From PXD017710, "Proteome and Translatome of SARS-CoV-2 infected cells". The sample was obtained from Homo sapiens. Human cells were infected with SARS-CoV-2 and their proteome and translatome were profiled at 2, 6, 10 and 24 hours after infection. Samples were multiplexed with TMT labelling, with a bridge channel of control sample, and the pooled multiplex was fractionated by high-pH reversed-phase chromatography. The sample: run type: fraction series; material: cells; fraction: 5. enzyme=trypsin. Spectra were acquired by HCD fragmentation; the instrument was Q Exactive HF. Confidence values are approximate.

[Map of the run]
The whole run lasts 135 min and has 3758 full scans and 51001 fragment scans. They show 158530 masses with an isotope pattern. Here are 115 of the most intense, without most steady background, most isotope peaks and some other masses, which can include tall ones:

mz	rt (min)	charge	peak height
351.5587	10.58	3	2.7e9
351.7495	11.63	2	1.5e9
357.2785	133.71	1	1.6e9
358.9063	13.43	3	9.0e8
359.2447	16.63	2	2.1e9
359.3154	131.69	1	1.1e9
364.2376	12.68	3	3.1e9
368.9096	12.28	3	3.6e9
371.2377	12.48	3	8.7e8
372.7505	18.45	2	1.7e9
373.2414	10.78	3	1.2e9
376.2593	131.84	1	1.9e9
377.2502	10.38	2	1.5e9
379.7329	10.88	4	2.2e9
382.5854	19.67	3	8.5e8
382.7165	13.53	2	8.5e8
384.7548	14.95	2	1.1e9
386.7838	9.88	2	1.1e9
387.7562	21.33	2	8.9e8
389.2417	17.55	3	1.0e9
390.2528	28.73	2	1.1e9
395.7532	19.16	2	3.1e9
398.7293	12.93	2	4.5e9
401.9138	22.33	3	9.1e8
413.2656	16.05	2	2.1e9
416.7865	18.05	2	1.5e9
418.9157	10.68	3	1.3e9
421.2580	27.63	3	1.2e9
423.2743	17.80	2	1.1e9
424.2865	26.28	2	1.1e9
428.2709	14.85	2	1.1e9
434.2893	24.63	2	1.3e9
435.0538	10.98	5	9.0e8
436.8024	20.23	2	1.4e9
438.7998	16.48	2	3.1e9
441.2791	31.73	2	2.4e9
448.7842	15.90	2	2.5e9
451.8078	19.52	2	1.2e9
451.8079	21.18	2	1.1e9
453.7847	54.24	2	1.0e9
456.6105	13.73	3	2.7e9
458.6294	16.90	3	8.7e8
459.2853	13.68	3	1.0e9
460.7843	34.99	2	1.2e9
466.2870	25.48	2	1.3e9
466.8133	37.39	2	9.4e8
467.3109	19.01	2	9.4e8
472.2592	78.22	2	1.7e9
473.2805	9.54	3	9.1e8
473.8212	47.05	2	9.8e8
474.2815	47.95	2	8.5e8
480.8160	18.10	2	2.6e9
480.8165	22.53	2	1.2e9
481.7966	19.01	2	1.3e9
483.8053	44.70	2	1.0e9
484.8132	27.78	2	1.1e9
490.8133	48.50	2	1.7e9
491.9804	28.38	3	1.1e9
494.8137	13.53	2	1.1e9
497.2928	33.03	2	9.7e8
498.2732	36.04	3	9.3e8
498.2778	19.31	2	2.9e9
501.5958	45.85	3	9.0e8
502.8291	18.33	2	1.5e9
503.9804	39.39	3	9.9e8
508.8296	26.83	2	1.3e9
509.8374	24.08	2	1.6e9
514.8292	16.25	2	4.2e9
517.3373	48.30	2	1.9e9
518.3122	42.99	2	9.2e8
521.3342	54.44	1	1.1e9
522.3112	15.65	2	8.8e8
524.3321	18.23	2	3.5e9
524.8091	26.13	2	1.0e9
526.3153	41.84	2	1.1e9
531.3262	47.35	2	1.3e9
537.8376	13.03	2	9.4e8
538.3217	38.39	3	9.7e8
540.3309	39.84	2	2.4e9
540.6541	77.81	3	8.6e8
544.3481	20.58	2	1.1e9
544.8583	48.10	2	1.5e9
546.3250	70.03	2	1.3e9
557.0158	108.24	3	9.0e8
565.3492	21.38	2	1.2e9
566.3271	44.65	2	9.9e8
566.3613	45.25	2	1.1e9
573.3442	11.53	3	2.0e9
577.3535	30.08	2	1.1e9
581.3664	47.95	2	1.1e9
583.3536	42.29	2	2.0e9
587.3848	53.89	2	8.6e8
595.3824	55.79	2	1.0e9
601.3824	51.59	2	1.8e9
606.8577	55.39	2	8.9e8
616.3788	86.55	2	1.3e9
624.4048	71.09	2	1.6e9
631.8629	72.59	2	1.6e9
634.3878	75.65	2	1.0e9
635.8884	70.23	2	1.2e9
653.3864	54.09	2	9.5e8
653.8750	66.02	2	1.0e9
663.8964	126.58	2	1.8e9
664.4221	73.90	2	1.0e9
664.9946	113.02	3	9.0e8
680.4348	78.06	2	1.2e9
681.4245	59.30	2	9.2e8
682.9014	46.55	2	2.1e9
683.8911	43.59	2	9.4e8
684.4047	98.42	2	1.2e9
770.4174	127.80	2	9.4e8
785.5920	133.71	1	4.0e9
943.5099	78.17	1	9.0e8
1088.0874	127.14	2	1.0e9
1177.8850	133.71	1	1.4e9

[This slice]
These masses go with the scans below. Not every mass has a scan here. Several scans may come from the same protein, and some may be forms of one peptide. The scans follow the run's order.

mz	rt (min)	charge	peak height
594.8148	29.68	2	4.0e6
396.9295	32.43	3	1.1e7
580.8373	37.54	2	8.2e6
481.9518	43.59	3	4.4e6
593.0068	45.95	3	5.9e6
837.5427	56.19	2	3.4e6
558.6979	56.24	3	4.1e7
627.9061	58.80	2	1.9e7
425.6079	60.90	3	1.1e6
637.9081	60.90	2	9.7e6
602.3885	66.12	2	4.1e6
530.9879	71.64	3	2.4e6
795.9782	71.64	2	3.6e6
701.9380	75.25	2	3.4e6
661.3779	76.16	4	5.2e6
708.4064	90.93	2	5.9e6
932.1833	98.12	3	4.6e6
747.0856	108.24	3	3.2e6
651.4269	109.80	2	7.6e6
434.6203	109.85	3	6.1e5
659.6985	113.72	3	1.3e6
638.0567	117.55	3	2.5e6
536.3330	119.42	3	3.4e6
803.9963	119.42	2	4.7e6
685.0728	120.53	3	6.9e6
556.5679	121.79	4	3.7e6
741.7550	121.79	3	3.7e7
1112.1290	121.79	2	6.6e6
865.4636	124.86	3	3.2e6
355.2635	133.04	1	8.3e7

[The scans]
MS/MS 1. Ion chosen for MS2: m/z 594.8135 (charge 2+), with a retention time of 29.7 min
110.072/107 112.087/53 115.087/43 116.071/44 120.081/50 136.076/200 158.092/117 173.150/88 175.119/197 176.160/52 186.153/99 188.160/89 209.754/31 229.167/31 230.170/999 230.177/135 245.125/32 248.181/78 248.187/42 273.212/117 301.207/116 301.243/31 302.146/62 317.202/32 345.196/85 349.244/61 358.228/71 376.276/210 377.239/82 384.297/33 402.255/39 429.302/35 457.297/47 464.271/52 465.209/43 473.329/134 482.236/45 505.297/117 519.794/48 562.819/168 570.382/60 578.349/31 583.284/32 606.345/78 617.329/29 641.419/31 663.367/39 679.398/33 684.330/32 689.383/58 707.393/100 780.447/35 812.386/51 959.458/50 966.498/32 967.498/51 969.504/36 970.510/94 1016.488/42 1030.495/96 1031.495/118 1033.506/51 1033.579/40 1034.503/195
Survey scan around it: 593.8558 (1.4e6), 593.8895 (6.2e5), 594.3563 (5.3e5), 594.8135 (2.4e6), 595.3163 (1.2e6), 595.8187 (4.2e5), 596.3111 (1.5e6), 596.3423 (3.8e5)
Labelled peaks: 175.119 y(1) +R | 482.236 y(4) +YGS | 583.284 y(5) +T | 684.330 y(6) +T | 812.386 y(7) +Q | 377.239 b(1) +(tmt)-F | 505.297 b(2) +Q | 606.345 b(3) +T | 707.393 b(4) +T | 158.092 y(1)-NH3 | 245.125 y(2)-NH3 | 302.146 y(3)-NH3 | 465.209 y(4)-NH3 | 689.383 b(4)-H2O | 349.244 a(1) | 578.349 a(3) | 679.398 a(4) | 112.087 Imm-R-NH3 | 120.081 Imm-F | 136.076 Imm-Y | 230.170 intact tag
Possible identities:
  (tmt)-FQTTYGSR | 0.99
Protein: Vesicle-associated membrane protein 7 (VAMP7, P51809)

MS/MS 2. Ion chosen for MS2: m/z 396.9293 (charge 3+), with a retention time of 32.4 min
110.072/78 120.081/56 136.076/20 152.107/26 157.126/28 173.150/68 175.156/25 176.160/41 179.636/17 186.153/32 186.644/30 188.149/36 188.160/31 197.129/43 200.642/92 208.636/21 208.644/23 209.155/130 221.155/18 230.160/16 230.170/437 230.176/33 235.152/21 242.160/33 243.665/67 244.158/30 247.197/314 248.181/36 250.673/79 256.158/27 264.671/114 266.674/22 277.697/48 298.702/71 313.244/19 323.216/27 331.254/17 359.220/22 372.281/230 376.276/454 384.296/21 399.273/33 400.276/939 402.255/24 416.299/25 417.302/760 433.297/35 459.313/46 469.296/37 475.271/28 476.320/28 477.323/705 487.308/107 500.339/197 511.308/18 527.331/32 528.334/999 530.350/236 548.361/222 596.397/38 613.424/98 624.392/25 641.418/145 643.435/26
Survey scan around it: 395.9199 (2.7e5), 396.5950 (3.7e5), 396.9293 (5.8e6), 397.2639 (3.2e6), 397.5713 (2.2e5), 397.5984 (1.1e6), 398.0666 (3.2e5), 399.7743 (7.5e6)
Labelled peaks: nothing assigned
Possible identities: no peptide assigned

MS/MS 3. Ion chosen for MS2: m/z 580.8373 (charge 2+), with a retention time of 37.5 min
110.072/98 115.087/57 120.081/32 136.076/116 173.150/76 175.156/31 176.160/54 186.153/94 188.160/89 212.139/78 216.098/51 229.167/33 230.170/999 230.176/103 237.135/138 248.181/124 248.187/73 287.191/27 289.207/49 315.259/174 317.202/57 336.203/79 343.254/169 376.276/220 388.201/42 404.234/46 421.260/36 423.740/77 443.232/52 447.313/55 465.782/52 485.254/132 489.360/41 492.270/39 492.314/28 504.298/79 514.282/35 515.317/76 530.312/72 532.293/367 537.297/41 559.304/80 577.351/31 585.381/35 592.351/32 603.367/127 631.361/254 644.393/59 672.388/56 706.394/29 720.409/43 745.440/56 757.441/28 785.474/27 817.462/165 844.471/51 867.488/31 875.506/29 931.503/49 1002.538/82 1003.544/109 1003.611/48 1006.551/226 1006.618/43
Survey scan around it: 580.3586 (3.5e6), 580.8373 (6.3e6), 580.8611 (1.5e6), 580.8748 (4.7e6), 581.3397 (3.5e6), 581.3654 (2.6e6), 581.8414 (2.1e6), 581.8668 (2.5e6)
Labelled peaks: nothing assigned
Possible identities: unidentified

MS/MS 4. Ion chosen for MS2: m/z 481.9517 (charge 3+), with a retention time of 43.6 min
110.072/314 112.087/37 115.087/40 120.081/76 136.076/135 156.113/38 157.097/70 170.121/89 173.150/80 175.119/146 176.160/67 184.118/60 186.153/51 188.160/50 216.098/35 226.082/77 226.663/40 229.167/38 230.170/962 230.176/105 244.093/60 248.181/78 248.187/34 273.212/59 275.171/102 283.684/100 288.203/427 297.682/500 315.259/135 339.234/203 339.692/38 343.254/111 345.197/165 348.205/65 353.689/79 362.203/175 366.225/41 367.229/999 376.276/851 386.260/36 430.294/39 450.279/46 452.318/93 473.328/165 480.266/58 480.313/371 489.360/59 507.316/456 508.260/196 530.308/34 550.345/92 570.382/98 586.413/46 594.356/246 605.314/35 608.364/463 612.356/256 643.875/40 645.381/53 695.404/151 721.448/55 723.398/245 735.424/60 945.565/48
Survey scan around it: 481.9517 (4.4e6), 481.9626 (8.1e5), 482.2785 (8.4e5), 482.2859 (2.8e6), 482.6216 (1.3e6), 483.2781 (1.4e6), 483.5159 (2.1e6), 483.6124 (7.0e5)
Labelled peaks: 376.276 y(1) +K(tmt) | 507.316 y(2) +M | 608.364 y(3) +T | 721.448 y(4) +L | 367.229 b(1) +(tmt)-H | 184.118 b(1)++ | 480.313 b(2) +I | 594.356 b(3) +N | 297.682 b(3)++ | 723.398 b(4) +E | 362.203 b(4)++ | 530.308 y(7)-H2O++ | 353.689 b(4)-NH3++ | 339.234 a(1) | 452.318 a(2) | 695.404 a(4) | 216.098 internal NE-CO | 226.082 internal NE-H2O | 244.093 internal NE | 110.072 Imm-H | 230.170 intact tag
Possible identities:
  (tmt)-HINELTMK(tmt) | 0.99
Protein: TBC1 domain family member 17 (TBC1D17, Q9HA65)

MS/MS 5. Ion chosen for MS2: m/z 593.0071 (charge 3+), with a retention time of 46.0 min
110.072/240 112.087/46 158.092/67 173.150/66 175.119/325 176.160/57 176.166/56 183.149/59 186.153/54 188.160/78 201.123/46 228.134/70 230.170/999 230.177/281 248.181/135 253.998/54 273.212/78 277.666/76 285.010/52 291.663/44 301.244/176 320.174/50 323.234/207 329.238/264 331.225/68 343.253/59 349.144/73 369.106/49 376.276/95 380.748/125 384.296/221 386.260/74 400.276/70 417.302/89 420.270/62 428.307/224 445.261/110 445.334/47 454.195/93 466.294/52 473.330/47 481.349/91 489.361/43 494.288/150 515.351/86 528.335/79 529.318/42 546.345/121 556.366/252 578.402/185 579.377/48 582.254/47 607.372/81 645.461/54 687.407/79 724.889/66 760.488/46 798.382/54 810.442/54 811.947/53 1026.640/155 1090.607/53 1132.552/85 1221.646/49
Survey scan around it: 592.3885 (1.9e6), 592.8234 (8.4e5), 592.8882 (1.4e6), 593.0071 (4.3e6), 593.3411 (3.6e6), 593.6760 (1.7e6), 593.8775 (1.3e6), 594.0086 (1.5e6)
Labelled peaks: 175.119 y(1) +R | 645.461 y(3) +IK(tmt) | 323.234 y(3)++ | 760.488 y(4) +D | 380.748 y(4)++ | 1090.607 y(7) +TND | 1221.646 y(8) +M | 724.889 y(10)++ +VQ | 329.238 b(1) +(tmt)-V | 428.307 b(2) +V | 556.366 b(3) +Q | 687.407 b(4) +M | 1132.552 b(8) | 158.092 y(1)-NH3 | 515.351 y(2)-NH3 | 301.244 a(1) | 112.087 Imm-R-NH3 | 230.170 intact tag
Possible identities:
  (tmt)-VVQMTNDDIK(tmt)R | 0.99
Protein: Ephrin type-A receptor 2 (EPHA2, P29317)

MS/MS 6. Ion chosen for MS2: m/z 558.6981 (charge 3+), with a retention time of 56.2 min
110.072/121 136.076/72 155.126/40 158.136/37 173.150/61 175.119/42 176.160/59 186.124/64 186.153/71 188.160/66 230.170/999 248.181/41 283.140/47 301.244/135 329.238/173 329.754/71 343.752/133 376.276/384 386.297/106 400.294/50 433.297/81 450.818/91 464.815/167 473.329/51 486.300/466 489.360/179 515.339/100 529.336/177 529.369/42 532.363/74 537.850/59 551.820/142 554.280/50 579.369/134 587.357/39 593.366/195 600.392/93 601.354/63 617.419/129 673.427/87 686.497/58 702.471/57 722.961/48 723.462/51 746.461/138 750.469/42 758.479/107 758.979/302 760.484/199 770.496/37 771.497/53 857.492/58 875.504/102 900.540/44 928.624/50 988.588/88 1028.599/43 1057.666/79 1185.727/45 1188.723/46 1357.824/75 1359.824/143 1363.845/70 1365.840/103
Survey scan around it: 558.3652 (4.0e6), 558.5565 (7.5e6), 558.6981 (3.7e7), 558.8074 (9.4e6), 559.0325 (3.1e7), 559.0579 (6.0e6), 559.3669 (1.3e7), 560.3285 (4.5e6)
Labelled peaks: 376.276 y(1) +K(tmt) | 489.360 y(2) +L | 617.419 y(3) +Q | 746.461 y(4) +E | 875.504 y(5) +E | 988.588 y(6) +L | 673.427 y(7)++ +K(tmt) | 329.238 b(1) +(tmt)-V | 686.497 b(2) +K(tmt) | 343.752 b(2)++ | 400.294 b(3)++ +L | 928.624 b(4) +E | 464.815 b(4)++ | 1057.666 b(5) +E | 529.336 b(5)++ | 1185.727 b(6) +Q | 593.366 b(6)++ | 600.392 y(3)-NH3 | 857.492 y(5)-H2O | 301.244 a(1) | 230.170 intact tag
Possible identities:
  (tmt)-VK(tmt)LEEQLK(tmt) | 0.99
Protein: GrpE protein homolog 1, mitochondrial (GRPEL1, Q9HAV7)

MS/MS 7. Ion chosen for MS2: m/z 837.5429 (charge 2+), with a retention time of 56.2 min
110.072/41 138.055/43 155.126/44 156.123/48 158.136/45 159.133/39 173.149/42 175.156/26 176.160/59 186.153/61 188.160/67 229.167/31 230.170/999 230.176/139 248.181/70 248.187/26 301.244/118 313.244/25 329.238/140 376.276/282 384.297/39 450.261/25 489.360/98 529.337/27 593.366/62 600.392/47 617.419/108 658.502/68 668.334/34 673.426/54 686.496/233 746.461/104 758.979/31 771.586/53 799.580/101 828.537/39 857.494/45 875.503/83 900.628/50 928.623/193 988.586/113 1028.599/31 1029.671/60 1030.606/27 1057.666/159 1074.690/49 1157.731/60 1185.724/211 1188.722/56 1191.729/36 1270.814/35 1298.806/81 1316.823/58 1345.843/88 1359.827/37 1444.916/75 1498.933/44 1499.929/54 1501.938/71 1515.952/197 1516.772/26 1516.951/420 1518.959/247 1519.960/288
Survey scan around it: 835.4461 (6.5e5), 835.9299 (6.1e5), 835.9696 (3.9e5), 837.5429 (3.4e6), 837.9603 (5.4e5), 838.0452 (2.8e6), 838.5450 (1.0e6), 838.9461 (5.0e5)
Same neutral mass as scan 6, in a different charge state and at about the same time. Shared peaks include scan 6's b(6)++, y(1), y(2), y(3), y(4), y(5), y(6) and y(7)++.
Labelled peaks: 376.276 y(1) +K(tmt) | 489.360 y(2) +L | 617.419 y(3) +Q | 746.461 y(4) +E | 875.503 y(5) +E | 988.586 y(6) +L | 1345.843 y(7) +K(tmt) | 673.426 y(7)++ | 329.238 b(1) +(tmt)-V | 686.496 b(2) +K(tmt) | 799.580 b(3) +L | 928.623 b(4) +E | 1057.666 b(5) +E | 529.337 b(5)++ | 1185.724 b(6) +Q | 593.366 b(6)++ | 1298.806 b(7) +L | 600.392 y(3)-NH3 | 857.494 y(5)-H2O | 301.244 a(1) | 658.502 a(2) | 771.586 a(3) | 900.628 a(4) | 1029.671 a(5) | 1157.731 a(6) | 1270.814 a(7) | 828.537 precursor-H2O++ | 230.170 intact tag
Possible identities:
  (tmt)-VK(tmt)LEEQLK(tmt) | 0.99
Protein: GrpE protein homolog 1, mitochondrial (GRPEL1, Q9HAV7)

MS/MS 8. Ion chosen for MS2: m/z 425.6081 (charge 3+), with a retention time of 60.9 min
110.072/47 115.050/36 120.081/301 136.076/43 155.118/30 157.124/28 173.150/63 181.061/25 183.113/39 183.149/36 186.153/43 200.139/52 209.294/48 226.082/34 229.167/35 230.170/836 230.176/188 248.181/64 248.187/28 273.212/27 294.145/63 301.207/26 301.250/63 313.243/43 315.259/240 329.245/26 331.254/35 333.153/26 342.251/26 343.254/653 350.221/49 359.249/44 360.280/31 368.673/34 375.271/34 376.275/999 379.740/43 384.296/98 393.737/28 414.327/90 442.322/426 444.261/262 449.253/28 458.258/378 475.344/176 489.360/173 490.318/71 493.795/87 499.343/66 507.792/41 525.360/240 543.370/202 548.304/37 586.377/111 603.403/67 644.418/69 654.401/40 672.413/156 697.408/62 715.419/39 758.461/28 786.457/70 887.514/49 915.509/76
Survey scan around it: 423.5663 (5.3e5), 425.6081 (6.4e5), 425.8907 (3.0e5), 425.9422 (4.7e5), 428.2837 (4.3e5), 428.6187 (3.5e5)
Labelled peaks: 376.275 y(1) +K(tmt) | 489.360 y(2) +L | 603.403 y(3) +N | 343.254 b(1) +(tmt)-L | 442.322 b(2) +V | 543.370 b(3) +T | 672.413 b(4) +E | 786.457 b(5) +N | 359.249 y(1)-NH3 | 586.377 y(3)-NH3 | 715.419 y(4)-NH3 | 525.360 b(3)-H2O | 654.401 b(4)-H2O | 315.259 a(1) | 414.327 a(2) | 644.418 a(4) | 758.461 a(5) | 230.170 intact tag
Possible identities:
  (tmt)-LVTENLK(tmt) | 0.99
Protein: Anoctamin-10 (ANO10, Q9NW15)

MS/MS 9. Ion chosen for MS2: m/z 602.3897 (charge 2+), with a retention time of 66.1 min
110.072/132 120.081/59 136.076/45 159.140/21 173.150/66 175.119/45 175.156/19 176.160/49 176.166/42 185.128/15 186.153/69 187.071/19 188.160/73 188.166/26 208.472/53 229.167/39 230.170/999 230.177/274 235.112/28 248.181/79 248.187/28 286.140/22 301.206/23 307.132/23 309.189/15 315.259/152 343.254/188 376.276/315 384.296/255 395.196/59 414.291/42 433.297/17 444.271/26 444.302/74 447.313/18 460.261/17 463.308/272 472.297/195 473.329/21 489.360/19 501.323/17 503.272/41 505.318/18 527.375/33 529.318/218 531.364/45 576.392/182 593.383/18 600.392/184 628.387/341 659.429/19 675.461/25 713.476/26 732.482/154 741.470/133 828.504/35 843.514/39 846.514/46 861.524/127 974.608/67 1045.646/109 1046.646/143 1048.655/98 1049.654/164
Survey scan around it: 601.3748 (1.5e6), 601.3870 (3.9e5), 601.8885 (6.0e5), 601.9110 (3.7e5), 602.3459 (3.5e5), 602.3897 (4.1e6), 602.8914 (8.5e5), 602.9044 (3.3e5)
Labelled peaks: 376.276 y(1) +K(tmt) | 463.308 y(2) +S | 576.392 y(3) +I | 675.461 y(4) +V | 732.482 y(5) +G | 861.524 y(6) +E | 343.254 b(1) +(tmt)-L | 472.297 b(2) +E | 529.318 b(3) +G | 628.387 b(4) +V | 741.470 b(5) +I | 828.504 b(6) +S | 843.514 y(6)-H2O | 315.259 a(1) | 444.302 a(2) | 501.323 a(3) | 600.392 a(4) | 713.476 a(5) | 593.383 precursor-H2O++ | 286.140 internal EGV | 230.170 intact tag
Possible identities:
  (tmt)-LEGVISK(tmt) | 0.65
  (tmt)-LEGVLSK(tmt) | 0.30
Protein: Ephrin type-A receptor 2 (EPHA2, P29317) (or a close relative)

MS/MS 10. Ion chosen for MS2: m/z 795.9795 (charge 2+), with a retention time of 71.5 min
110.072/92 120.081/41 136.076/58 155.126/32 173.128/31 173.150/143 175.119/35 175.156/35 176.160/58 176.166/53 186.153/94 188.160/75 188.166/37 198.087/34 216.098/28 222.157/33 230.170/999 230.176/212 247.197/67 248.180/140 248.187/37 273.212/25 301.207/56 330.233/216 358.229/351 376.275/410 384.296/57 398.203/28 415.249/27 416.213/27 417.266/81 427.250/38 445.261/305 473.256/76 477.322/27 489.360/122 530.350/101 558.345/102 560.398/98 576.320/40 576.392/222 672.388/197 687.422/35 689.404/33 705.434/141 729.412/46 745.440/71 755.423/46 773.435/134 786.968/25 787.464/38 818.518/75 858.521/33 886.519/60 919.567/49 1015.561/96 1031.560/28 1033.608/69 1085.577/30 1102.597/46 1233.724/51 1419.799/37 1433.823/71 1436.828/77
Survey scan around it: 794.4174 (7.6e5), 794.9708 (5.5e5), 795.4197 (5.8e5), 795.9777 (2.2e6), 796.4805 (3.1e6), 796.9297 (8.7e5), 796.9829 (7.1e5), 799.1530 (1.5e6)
Labelled peaks: 376.275 y(1) +K(tmt) | 489.360 y(2) +L | 576.392 y(3) +S | 705.434 y(4) +E | 818.518 y(5) +I | 919.567 y(6) +T | 1033.608 y(7) +N | 1233.724 y(9) +SI | 358.229 b(1) +(tmt)-Q | 445.261 b(2) +S | 558.345 b(3) +I | 672.388 b(4) +N | 773.435 b(5) +T | 886.519 b(6) +I | 1015.561 b(7) +E | 1102.597 b(8) +S | 687.422 y(4)-H2O | 427.250 b(2)-H2O | 755.423 b(5)-H2O | 1085.577 b(8)-NH3 | 330.233 a(1) | 417.266 a(2) | 530.350 a(3) | 745.440 a(5) | 858.521 a(6) | 786.968 precursor-H2O++ | 787.464 precursor-NH3++ | 198.087 internal NT-H2O | 216.098 internal NT | 416.213 internal SINT | 230.170 intact tag
Possible identities:
  (tmt)-QSINTIESLK(tmt) | 0.99
Protein: Exocyst complex component 3 (EXOC3, O60645)

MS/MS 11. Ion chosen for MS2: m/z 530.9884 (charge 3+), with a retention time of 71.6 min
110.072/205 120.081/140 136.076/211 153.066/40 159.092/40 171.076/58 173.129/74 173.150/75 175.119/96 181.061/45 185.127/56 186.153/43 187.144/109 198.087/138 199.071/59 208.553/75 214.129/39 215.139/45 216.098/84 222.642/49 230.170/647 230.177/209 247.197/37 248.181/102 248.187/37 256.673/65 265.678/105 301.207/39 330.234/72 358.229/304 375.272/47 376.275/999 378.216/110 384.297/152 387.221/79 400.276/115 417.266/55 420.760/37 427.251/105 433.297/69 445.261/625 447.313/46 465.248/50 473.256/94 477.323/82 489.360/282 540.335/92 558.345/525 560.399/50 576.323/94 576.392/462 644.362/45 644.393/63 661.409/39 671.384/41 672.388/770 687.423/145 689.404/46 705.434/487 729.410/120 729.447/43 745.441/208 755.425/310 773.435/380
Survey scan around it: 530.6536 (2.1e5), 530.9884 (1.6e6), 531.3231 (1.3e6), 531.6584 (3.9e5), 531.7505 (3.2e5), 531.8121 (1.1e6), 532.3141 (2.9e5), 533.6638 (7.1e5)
Same neutral mass as scan 10, in a different charge state and at about the same time. Shared peaks include scan 10's b(2), b(3), b(4), b(5), y(1), y(2), y(3) and y(4).
Labelled peaks: 376.275 y(1) +K(tmt) | 489.360 y(2) +L | 576.392 y(3) +S | 705.434 y(4) +E | 358.229 b(1) +(tmt)-Q | 445.261 b(2) +S | 558.345 b(3) +I | 672.388 b(4) +N | 773.435 b(5) +T | 687.423 y(4)-H2O | 427.251 b(2)-H2O | 540.335 b(3)-H2O | 755.425 b(5)-H2O | 330.234 a(1) | 417.266 a(2) | 644.393 a(4) | 745.441 a(5) | 187.144 internal TI-CO | 198.087 internal NT-H2O | 215.139 internal TI | 216.098 internal NT | 230.170 intact tag
Possible identities:
  (tmt)-QSINTIESLK(tmt) | 0.99
Protein: Exocyst complex component 3 (EXOC3, O60645)

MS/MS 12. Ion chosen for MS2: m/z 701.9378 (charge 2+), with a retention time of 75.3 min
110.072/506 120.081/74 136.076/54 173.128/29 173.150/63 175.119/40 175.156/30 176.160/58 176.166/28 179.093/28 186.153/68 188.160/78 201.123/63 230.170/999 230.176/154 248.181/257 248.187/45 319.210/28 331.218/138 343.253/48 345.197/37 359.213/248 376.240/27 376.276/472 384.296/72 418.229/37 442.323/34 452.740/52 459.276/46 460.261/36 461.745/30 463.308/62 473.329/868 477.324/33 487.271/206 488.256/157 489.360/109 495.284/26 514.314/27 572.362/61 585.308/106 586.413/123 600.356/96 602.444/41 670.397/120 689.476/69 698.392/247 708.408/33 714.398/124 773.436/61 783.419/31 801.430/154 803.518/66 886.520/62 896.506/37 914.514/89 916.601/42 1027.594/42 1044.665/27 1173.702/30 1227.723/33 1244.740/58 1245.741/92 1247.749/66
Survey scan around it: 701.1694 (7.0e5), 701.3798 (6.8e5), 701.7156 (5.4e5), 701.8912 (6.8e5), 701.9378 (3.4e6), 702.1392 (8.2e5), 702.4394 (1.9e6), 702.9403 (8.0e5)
Labelled peaks: 376.276 y(1) +K(tmt) | 489.360 y(2) +L | 602.444 y(3) +L | 689.476 y(4) +S | 803.518 y(5) +N | 916.601 y(6) +L | 1044.665 y(7) +Q | 359.213 b(1) +(tmt)-E | 487.271 b(2) +Q | 600.356 b(3) +L | 714.398 b(4) +N | 801.430 b(5) +S | 914.514 b(6) +L | 1027.594 b(7) +L | 783.419 b(5)-H2O | 896.506 b(6)-H2O | 331.218 a(1) | 459.276 a(2) | 572.362 a(3) | 773.436 a(5) | 886.520 a(6) | 230.170 intact tag
Possible identities:
  (tmt)-EQLNSLLK(tmt) | 0.99
Protein: Ras association domain-containing protein 6 (RASSF6, Q6ZTQ3)

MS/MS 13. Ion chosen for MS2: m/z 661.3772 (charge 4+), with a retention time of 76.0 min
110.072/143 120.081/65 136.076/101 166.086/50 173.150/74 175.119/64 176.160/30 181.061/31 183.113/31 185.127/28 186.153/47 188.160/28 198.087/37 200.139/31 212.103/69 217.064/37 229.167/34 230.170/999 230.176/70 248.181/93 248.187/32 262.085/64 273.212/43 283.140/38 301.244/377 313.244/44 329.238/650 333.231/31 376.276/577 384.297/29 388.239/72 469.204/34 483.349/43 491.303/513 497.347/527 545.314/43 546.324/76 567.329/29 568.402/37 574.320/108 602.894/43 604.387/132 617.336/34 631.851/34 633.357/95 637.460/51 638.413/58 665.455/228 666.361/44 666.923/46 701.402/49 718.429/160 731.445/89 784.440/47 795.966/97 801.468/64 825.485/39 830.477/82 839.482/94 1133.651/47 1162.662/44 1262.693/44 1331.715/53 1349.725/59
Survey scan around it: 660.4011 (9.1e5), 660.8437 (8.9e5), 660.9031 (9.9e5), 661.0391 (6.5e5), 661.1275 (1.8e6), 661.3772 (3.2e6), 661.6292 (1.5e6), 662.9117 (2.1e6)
Labelled peaks: nothing assigned
Possible identities: no confident match

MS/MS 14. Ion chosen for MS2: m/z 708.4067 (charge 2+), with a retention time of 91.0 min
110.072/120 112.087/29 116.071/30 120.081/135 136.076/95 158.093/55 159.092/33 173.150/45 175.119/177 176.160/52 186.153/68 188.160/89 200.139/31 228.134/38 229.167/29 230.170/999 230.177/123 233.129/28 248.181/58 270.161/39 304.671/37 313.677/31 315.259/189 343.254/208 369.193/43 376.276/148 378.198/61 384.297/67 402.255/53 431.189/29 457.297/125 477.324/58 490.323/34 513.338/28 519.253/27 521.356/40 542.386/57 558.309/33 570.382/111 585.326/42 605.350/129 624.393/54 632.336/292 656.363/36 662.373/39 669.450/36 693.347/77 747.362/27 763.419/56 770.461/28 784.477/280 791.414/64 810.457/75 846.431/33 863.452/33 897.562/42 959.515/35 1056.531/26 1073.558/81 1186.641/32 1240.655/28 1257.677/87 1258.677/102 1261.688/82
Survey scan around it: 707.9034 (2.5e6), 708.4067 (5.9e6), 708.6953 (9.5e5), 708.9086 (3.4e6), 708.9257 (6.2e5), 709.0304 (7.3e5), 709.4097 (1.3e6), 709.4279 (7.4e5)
Labelled peaks: 175.119 y(1) +R | 519.253 y(5) | 632.336 y(6) +L | 747.362 y(7) +D | 846.431 y(8) +V | 959.515 y(9) +L | 1073.558 y(10) +N | 343.254 b(1) +(tmt)-L | 457.297 b(2) +N | 570.382 b(3) +L | 669.450 b(4) +V | 784.477 b(5) +D | 897.562 b(6) +L | 158.093 y(1)-NH3 | 431.189 y(4)-NH3 | 1056.531 y(10)-NH3 | 315.259 a(1) | 542.386 a(3) | 112.087 Imm-R-NH3 | 230.170 intact tag
Possible identities:
  (tmt)-LNLVDLAGSER | 0.90
  (tmt)-INLVDLAGSER | 0.05
Protein: Kinesin-like protein KIF3B (KIF3B, O15066) (or a close relative)

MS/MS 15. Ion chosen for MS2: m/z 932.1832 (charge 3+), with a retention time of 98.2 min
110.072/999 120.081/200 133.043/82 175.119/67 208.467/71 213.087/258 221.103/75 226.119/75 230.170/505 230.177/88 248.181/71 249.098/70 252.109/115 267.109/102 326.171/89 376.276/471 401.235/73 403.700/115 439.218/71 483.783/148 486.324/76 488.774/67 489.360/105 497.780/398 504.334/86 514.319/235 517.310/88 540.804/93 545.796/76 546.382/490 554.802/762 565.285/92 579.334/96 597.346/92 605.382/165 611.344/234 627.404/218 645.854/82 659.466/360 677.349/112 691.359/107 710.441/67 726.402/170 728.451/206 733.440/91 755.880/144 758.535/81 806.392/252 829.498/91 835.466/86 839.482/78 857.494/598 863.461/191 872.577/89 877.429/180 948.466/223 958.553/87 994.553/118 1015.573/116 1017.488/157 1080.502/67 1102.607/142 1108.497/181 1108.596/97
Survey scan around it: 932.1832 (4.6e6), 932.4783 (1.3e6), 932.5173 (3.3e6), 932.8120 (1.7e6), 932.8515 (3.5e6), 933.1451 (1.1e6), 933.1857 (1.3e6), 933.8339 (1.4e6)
Labelled peaks: 376.276 y(1) +K(tmt) | 489.360 y(2) +L | 546.382 y(3) +G | 659.466 y(4) +I | 758.535 y(5) +V | 872.577 y(6) +N | 401.235 b(2) +(tmt)-NG | 514.319 b(3) +L | 627.404 b(4) +L | 728.451 b(5) +T | 857.494 b(6) +E | 994.553 b(7) +H | 497.780 b(7)++ | 1108.596 b(8) +N | 554.802 b(8)++ | 611.344 b(9)++ +I | 691.359 b(10)++ +C(cam) | 755.880 b(11)++ +E | 835.466 y(13)-NH3++ | 710.441 b(5)-H2O | 839.482 b(6)-H2O | 488.774 b(7)-H2O++ | 545.796 b(8)-H2O++ | 486.324 a(3) | 829.498 a(6) | 249.098 internal EH-H2O | 252.109 internal HN | 267.109 internal EH | 110.072 Imm-H | 133.043 Imm-C(cam) | 230.170 intact tag
Possible identities:
  (tmt)-NGLLTEHNIC(cam)EINGQNVIGLK(tmt) | 0.99
Protein: Syntenin-1 (SDCBP, O00560)

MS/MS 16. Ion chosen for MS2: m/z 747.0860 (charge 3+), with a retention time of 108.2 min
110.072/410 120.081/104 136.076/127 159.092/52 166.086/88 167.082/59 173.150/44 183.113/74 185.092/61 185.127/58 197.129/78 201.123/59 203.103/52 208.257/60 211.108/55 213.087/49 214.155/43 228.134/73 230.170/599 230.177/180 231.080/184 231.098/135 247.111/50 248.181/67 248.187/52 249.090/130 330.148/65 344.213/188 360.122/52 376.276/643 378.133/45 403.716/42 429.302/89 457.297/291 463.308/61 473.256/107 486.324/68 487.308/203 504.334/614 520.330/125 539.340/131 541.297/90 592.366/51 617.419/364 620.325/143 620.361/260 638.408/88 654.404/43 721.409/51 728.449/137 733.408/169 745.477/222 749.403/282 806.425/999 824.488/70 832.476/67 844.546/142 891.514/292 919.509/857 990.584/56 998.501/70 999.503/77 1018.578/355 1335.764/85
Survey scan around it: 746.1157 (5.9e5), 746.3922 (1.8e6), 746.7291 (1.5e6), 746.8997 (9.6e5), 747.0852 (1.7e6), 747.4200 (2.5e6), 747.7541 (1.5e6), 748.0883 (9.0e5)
Labelled peaks: 376.276 y(1) +K(tmt) | 504.334 y(2) +Q | 617.419 y(3) +I | 745.477 y(4) +Q | 844.546 y(5) +V | 344.213 b(1) +(tmt)-N | 457.297 b(2) +L | 620.361 b(3) +Y | 749.403 b(4) +E | 806.425 b(5) +G | 919.509 b(6) +L | 1018.578 b(7) +V | 486.324 y(2)-H2O | 487.308 y(2)-NH3 | 728.449 y(4)-NH3 | 429.302 a(2) | 592.366 a(3) | 721.409 a(4) | 891.514 a(6) | 990.584 a(7) | 203.103 internal TE-CO | 213.087 internal TE-H2O | 228.134 internal VQ | 231.080 internal M(ox)T-H2O | 231.098 internal TE | 247.111 internal VM(ox) | 249.090 internal M(ox)T | 360.122 internal M(ox)TE-H2O | 378.133 internal M(ox)TE | 136.076 Imm-Y | 230.170 intact tag
Possible identities:
  (tmt)-NLYEGLVM(ox)TEVQIQK(tmt) | 0.99
Protein: GrpE protein homolog 1, mitochondrial (GRPEL1, Q9HAV7)

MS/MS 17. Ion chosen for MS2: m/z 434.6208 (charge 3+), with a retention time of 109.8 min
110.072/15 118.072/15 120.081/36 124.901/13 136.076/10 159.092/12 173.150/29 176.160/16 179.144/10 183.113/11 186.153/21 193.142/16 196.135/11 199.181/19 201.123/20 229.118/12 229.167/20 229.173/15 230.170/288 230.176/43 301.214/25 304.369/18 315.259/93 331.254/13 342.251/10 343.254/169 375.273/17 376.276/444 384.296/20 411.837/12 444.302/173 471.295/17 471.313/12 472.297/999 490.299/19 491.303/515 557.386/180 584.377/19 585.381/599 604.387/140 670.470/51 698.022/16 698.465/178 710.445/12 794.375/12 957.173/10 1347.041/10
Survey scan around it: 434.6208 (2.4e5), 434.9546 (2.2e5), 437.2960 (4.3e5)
Labelled peaks: 376.276 y(1) +K(tmt) | 491.303 y(2) +D | 604.387 y(3) +I | 343.254 b(1) +(tmt)-L | 472.297 b(2) +E | 585.381 b(3) +L | 698.465 b(4) +L | 471.295 y(6)-H2O++ | 315.259 a(1) | 444.302 a(2) | 557.386 a(3) | 670.470 a(4) | 201.123 internal ID-CO | 229.118 internal ID | 230.170 intact tag
Possible identities:
  (tmt)-LELLIDK(tmt) | 0.99
Protein: Vesicle-associated membrane protein 7 (VAMP7, P51809)

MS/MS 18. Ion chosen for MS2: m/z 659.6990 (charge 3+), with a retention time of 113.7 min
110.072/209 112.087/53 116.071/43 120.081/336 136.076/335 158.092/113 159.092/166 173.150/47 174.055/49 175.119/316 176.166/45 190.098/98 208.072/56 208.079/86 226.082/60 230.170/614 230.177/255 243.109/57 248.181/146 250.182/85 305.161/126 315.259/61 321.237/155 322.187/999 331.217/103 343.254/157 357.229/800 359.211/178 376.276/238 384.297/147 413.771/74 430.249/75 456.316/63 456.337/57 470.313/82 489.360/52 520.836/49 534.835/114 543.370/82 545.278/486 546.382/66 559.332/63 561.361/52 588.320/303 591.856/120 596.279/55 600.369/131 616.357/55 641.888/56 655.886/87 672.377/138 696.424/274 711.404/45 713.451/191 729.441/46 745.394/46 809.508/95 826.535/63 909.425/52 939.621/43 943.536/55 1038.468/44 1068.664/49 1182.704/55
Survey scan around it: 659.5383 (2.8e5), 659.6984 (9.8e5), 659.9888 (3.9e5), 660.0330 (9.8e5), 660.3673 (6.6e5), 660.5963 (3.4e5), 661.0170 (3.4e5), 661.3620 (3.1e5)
Labelled peaks: 175.119 y(1) +R | 322.187 y(2) +F | 909.425 y(7) | 1038.468 y(8) +E | 343.254 b(1) +(tmt)-I | 250.182 b(2)++ +R | 713.451 b(4) +VD | 357.229 b(4)++ | 826.535 b(5) +I | 413.771 b(5)++ | 939.621 b(6) +I | 470.313 b(6)++ | 1068.664 b(7) +E | 534.835 b(7)++ | 1182.704 b(8) +N | 591.856 b(8)++ | 655.886 b(9)++ +Q | 158.092 y(1)-NH3 | 305.161 y(2)-NH3 | 696.424 b(4)-NH3 | 809.508 b(5)-NH3 | 315.259 a(1) | 243.109 internal NQ | 112.087 Imm-R-NH3 | 120.081 Imm-F | 230.170 intact tag
Possible identities:
  (tmt)-IRVDIIENQVMDFR | 0.99
Protein: Glutathione S-transferase Mu 3 (GSTM3, P21266)

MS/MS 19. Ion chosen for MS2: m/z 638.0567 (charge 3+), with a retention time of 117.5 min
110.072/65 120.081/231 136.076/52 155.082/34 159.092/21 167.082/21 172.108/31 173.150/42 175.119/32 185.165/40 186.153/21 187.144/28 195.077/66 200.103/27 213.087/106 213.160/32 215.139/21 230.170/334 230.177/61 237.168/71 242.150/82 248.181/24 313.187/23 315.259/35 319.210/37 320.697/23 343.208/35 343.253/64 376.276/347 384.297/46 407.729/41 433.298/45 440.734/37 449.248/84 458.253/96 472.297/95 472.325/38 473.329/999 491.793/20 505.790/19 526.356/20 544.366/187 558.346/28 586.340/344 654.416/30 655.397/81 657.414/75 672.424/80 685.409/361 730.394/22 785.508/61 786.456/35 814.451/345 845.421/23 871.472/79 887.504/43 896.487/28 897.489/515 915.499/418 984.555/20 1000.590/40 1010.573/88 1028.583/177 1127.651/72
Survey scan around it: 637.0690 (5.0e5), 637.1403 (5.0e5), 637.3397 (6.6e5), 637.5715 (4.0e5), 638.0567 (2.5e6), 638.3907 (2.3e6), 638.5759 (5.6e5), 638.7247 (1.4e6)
Labelled peaks: 376.276 y(1) +K(tmt) | 473.329 y(2) +P | 237.168 y(2)++ | 544.366 y(3) +A | 672.424 y(4) +Q | 785.508 y(5) +L | 343.253 b(1) +(tmt)-I | 472.297 b(2) +E | 586.340 b(3) +N | 685.409 b(4) +V | 814.451 b(5) +E | 915.499 b(6) +T | 1028.583 b(7) +L | 1127.651 b(8) +V | 526.356 y(3)-H2O | 654.416 y(4)-H2O | 655.397 y(4)-NH3 | 897.489 b(6)-H2O | 1010.573 b(7)-H2O | 315.259 a(1) | 558.346 a(3) | 657.414 a(4) | 786.456 a(5) | 887.504 a(6) | 1000.590 a(7) | 172.108 internal QA-CO | 185.165 internal LV-CO | 187.144 internal TL-CO | 200.103 internal QA | 213.160 internal LV | 215.139 internal TL | 242.150 internal LQ | 313.187 internal LQA | 230.170 intact tag
Possible identities:
  (tmt)-IENVETLVLQAPK(tmt) | 0.99
Protein: Kinesin-like protein KIF20A (KIF20A, O95235)

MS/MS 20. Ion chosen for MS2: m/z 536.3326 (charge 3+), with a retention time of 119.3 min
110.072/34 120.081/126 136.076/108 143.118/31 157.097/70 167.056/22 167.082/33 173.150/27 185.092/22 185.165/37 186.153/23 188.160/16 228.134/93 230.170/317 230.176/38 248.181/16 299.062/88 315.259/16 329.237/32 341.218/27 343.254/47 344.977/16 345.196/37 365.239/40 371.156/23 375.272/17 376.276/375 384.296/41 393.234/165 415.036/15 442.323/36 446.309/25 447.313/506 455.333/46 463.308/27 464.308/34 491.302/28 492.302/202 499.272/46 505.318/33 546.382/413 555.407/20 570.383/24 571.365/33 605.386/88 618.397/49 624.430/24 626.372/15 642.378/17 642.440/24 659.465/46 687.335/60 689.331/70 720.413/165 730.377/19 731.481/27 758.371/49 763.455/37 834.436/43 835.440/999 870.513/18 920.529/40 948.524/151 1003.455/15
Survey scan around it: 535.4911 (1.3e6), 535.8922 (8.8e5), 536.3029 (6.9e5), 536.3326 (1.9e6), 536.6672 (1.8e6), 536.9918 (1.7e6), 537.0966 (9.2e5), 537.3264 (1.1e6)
Labelled peaks: 376.276 y(1) +K(tmt) | 447.313 y(2) +A | 546.382 y(3) +V | 659.465 y(4) +I | 393.234 b(1) +(tmt)-Y | 492.302 b(2) +V | 605.386 b(3) +L | 720.413 b(4) +D | 835.440 b(5) +D | 948.524 b(6) +L | 642.440 y(4)-NH3 | 365.239 a(1) | 464.308 a(2) | 920.529 a(6) | 136.076 Imm-Y | 230.170 intact tag
Possible identities:
  (tmt)-YVLDDLIVAK(tmt) | 0.99
Protein: Exocyst complex component 3 (EXOC3, O60645)

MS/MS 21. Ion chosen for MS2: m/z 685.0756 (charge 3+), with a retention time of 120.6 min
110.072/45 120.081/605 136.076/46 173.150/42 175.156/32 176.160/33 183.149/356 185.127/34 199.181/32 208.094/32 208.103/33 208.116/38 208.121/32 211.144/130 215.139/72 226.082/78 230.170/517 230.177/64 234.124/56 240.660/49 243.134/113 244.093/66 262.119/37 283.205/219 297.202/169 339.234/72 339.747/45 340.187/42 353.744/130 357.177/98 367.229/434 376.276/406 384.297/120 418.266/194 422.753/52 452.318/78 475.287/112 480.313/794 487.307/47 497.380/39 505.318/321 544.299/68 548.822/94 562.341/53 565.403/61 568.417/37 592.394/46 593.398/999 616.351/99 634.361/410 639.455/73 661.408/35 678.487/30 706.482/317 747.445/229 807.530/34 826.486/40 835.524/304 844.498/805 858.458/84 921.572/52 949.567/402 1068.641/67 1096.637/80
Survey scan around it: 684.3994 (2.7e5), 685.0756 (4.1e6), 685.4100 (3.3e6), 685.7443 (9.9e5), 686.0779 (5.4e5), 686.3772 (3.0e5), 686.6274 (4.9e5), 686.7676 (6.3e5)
Labelled peaks: 376.276 y(1) +K(tmt) | 505.318 y(2) +E | 634.361 y(3) +E | 747.445 y(4) +L | 844.498 y(5) +P | 422.753 y(5)++ | 367.229 b(1) +(tmt)-H | 480.313 b(2) +L | 240.660 b(2)++ | 593.398 b(3) +I | 297.202 b(3)++ | 706.482 b(4) +I | 353.744 b(4)++ | 835.524 b(5) +E | 418.266 b(5)++ | 949.567 b(6) +N | 475.287 b(6)++ | 1096.637 b(7) +F | 548.822 b(7)++ | 487.307 y(2)-H2O | 616.351 y(3)-H2O | 826.486 y(5)-H2O | 339.234 a(1) | 452.318 a(2) | 565.403 a(3) | 678.487 a(4) | 807.530 a(5) | 921.572 a(6) | 1068.641 a(7) | 183.149 internal IP-CO | 211.144 internal IP | 215.139 internal IE-CO | 226.082 internal EN-H2O | 234.124 internal NF-CO | 243.134 internal IE | 244.093 internal EN | 262.119 internal NF | 340.187 internal PLE | 357.177 internal IEN | 110.072 Imm-H | 120.081 Imm-F | 230.170 intact tag
Possible identities:
  (tmt)-HLIIENFIPLEEK(tmt) | 0.99
Protein: Kinesin-like protein KIF3B (KIF3B, O15066)

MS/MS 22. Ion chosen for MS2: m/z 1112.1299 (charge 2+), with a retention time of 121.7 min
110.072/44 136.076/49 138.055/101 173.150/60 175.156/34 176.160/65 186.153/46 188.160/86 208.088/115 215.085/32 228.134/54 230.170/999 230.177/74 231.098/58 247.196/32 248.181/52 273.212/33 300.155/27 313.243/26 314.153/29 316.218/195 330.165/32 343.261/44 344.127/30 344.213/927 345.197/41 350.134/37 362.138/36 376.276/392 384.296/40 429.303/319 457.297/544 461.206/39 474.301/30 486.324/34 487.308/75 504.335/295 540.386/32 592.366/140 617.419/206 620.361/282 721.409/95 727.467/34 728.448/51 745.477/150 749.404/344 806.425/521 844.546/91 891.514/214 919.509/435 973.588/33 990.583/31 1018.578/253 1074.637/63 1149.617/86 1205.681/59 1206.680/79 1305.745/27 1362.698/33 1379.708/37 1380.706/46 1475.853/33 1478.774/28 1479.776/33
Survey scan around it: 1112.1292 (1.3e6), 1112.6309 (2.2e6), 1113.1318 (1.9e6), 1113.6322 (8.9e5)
Compared with scan 16, the neutral mass is about 15.99 Da lighter. The peaks in common include scan 16's b(5), b(6), b(7), y(1), y(2), y(3), y(4) and y(5).
Labelled peaks: 376.276 y(1) +K(tmt) | 504.335 y(2) +Q | 617.419 y(3) +I | 745.477 y(4) +Q | 844.546 y(5) +V | 973.588 y(6) +E | 1074.637 y(7) +T | 1205.681 y(8) +M | 344.213 b(1) +(tmt)-N | 457.297 b(2) +L | 620.361 b(3) +Y | 749.404 b(4) +E | 806.425 b(5) +G | 919.509 b(6) +L | 1018.578 b(7) +V | 1149.617 b(8) +M | 1379.708 b(10) +TE | 1478.774 b(11) +V | 486.324 y(2)-H2O | 487.308 y(2)-NH3 | 727.467 y(4)-H2O | 728.448 y(4)-NH3 | 316.218 a(1) | 429.303 a(2) | 592.366 a(3) | 721.409 a(4) | 891.514 a(6) | 990.583 a(7) | 228.134 internal VQ | 231.098 internal TE | 300.155 internal EGL | 330.165 internal TEV | 344.127 internal MTE-H2O | 350.134 internal YEG | 362.138 internal MTE | 461.206 internal VMTE | 136.076 Imm-Y | 230.170 intact tag | 1206.680 y(8) M+1 | 1380.706 b(10) M+1 | 1479.776 b(11) M+1
Possible identities:
  (tmt)-NLYEGLVMTEVQIQK(tmt) | 0.99
Protein: GrpE protein homolog 1, mitochondrial (GRPEL1, Q9HAV7)

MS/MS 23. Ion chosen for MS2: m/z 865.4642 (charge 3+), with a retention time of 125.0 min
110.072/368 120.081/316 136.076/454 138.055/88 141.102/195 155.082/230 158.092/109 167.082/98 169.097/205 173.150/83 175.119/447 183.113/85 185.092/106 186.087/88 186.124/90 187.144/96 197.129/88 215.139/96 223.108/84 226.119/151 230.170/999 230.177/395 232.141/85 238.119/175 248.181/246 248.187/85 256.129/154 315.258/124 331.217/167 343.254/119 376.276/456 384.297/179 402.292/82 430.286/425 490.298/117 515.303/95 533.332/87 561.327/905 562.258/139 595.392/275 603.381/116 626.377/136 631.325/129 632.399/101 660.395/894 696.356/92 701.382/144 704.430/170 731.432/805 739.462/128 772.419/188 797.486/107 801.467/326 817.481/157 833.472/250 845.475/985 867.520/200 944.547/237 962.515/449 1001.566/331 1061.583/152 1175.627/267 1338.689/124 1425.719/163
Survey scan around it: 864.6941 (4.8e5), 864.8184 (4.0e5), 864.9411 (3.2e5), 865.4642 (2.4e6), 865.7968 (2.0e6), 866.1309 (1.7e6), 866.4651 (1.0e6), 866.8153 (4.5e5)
Labelled peaks: 175.119 y(1) +R | 490.298 y(4) +TTL | 603.381 y(5) +L | 704.430 y(6) +T | 833.472 y(7) +E | 962.515 y(8) +E | 1061.583 y(9) +V | 1175.627 y(10) +N | 1338.689 y(11) +Y | 1425.719 y(12) +S | 331.217 b(1) +(tmt)-T | 430.286 b(2) +V | 561.327 b(3) +M | 660.395 b(4) +V | 731.432 b(5) +A | 845.475 b(6) +N | 944.547 b(7) +V | 1001.566 b(8) +G | 158.092 y(1)-NH3 | 186.124 y(3)-H2O++ | 402.292 a(2) | 533.332 a(3) | 632.399 a(4) | 817.481 a(6) | 141.102 internal PA-CO | 155.082 internal GP | 169.097 internal PA | 186.087 internal AN | 187.144 internal TL-CO | 197.129 internal TL-H2O | 215.139 internal TL | 226.119 internal GPA | 238.119 internal PAS-H2O | 256.129 internal PAS | 136.076 Imm-Y | 230.170 intact tag
Possible identities:
  (tmt)-TVMVANVGPASYNVEETLTTLR | 0.99
Protein: Kinesin-like protein KIF3B (KIF3B, O15066)

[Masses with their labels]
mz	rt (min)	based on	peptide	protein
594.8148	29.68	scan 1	(tmt)-FQTTYGSR	VAMP7
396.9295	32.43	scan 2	unassigned	-
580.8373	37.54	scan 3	unassigned	-
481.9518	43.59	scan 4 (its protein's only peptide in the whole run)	(tmt)-HINELTMK(tmt)	TBC1D17 (rests on one peptide)
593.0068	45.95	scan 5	(tmt)-VVQMTNDDIK(tmt)R	EPHA2
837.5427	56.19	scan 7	(tmt)-VK(tmt)LEEQLK(tmt)	GRPEL1
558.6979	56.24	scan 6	(tmt)-VK(tmt)LEEQLK(tmt)	GRPEL1
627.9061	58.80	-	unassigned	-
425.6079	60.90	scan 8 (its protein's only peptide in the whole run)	(tmt)-LVTENLK(tmt)	ANO10 (rests on one peptide)
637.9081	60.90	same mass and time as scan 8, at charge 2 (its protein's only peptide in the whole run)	(tmt)-LVTENLK(tmt)	ANO10 (rests on one peptide)
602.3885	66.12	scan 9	(tmt)-LEGVISK(tmt) (I or L uncertain)	EPHA2 (or a close relative)
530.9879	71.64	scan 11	(tmt)-QSINTIESLK(tmt)	EXOC3
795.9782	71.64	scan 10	(tmt)-QSINTIESLK(tmt)	EXOC3
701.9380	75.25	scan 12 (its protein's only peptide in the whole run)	(tmt)-EQLNSLLK(tmt)	RASSF6 (rests on one peptide)
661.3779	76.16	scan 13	unassigned	-
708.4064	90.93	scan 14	(tmt)-LNLVDLAGSER	KIF3B (or a close relative)
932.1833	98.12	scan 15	(tmt)-NGLLTEHNIC(cam)EINGQNVIGLK(tmt)	SDCBP
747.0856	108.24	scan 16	(tmt)-NLYEGLVM(ox)TEVQIQK(tmt)	GRPEL1
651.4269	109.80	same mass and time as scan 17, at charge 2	(tmt)-LELLIDK(tmt)	VAMP7
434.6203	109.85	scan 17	(tmt)-LELLIDK(tmt)	VAMP7
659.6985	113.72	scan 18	(tmt)-IRVDIIENQVMDFR	GSTM3
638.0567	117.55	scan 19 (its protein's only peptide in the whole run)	(tmt)-IENVETLVLQAPK(tmt)	KIF20A (rests on one peptide)
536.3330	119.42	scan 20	(tmt)-YVLDDLIVAK(tmt)	EXOC3
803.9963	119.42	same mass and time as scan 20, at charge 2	(tmt)-YVLDDLIVAK(tmt)	EXOC3
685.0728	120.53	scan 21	(tmt)-HLIIENFIPLEEK(tmt)	KIF3B
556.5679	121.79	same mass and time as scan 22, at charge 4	(tmt)-NLYEGLVMTEVQIQK(tmt)	GRPEL1
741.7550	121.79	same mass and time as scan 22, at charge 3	(tmt)-NLYEGLVMTEVQIQK(tmt)	GRPEL1
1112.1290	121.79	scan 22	(tmt)-NLYEGLVMTEVQIQK(tmt)	GRPEL1
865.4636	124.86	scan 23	(tmt)-TVMVANVGPASYNVEETLTTLR	KIF3B
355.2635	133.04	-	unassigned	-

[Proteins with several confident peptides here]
- Scans 1 and 17: 2 peptides of Vesicle-associated membrane protein 7 (VAMP7, P51809). These scans cover residues 86-93 and 154-160 of its 220 residues.
- Scans 5 and 9: 2 peptides of Ephrin type-A receptor 2 (EPHA2, P29317). These scans cover residues 678-684 and 936-946 of its 976 residues. 1 of the peptides could also come from a close relative.
- Scans 6, 7, 16 and 22: 2 peptides of GrpE protein homolog 1, mitochondrial (GRPEL1, Q9HAV7). These scans cover residues 65-72 and 139-153 of its 217 residues.
- Scans 10, 11 and 20: 2 peptides of Exocyst complex component 3 (EXOC3, O60645). These scans cover residues 88-97 and 285-294 of its 745 residues.
- Scans 14, 21 and 23: 3 peptides of Kinesin-like protein KIF3B (KIF3B, O15066). These scans cover residues 241-251, 311-332 and 584-596 of its 747 residues. 1 of the peptides could also come from a close relative.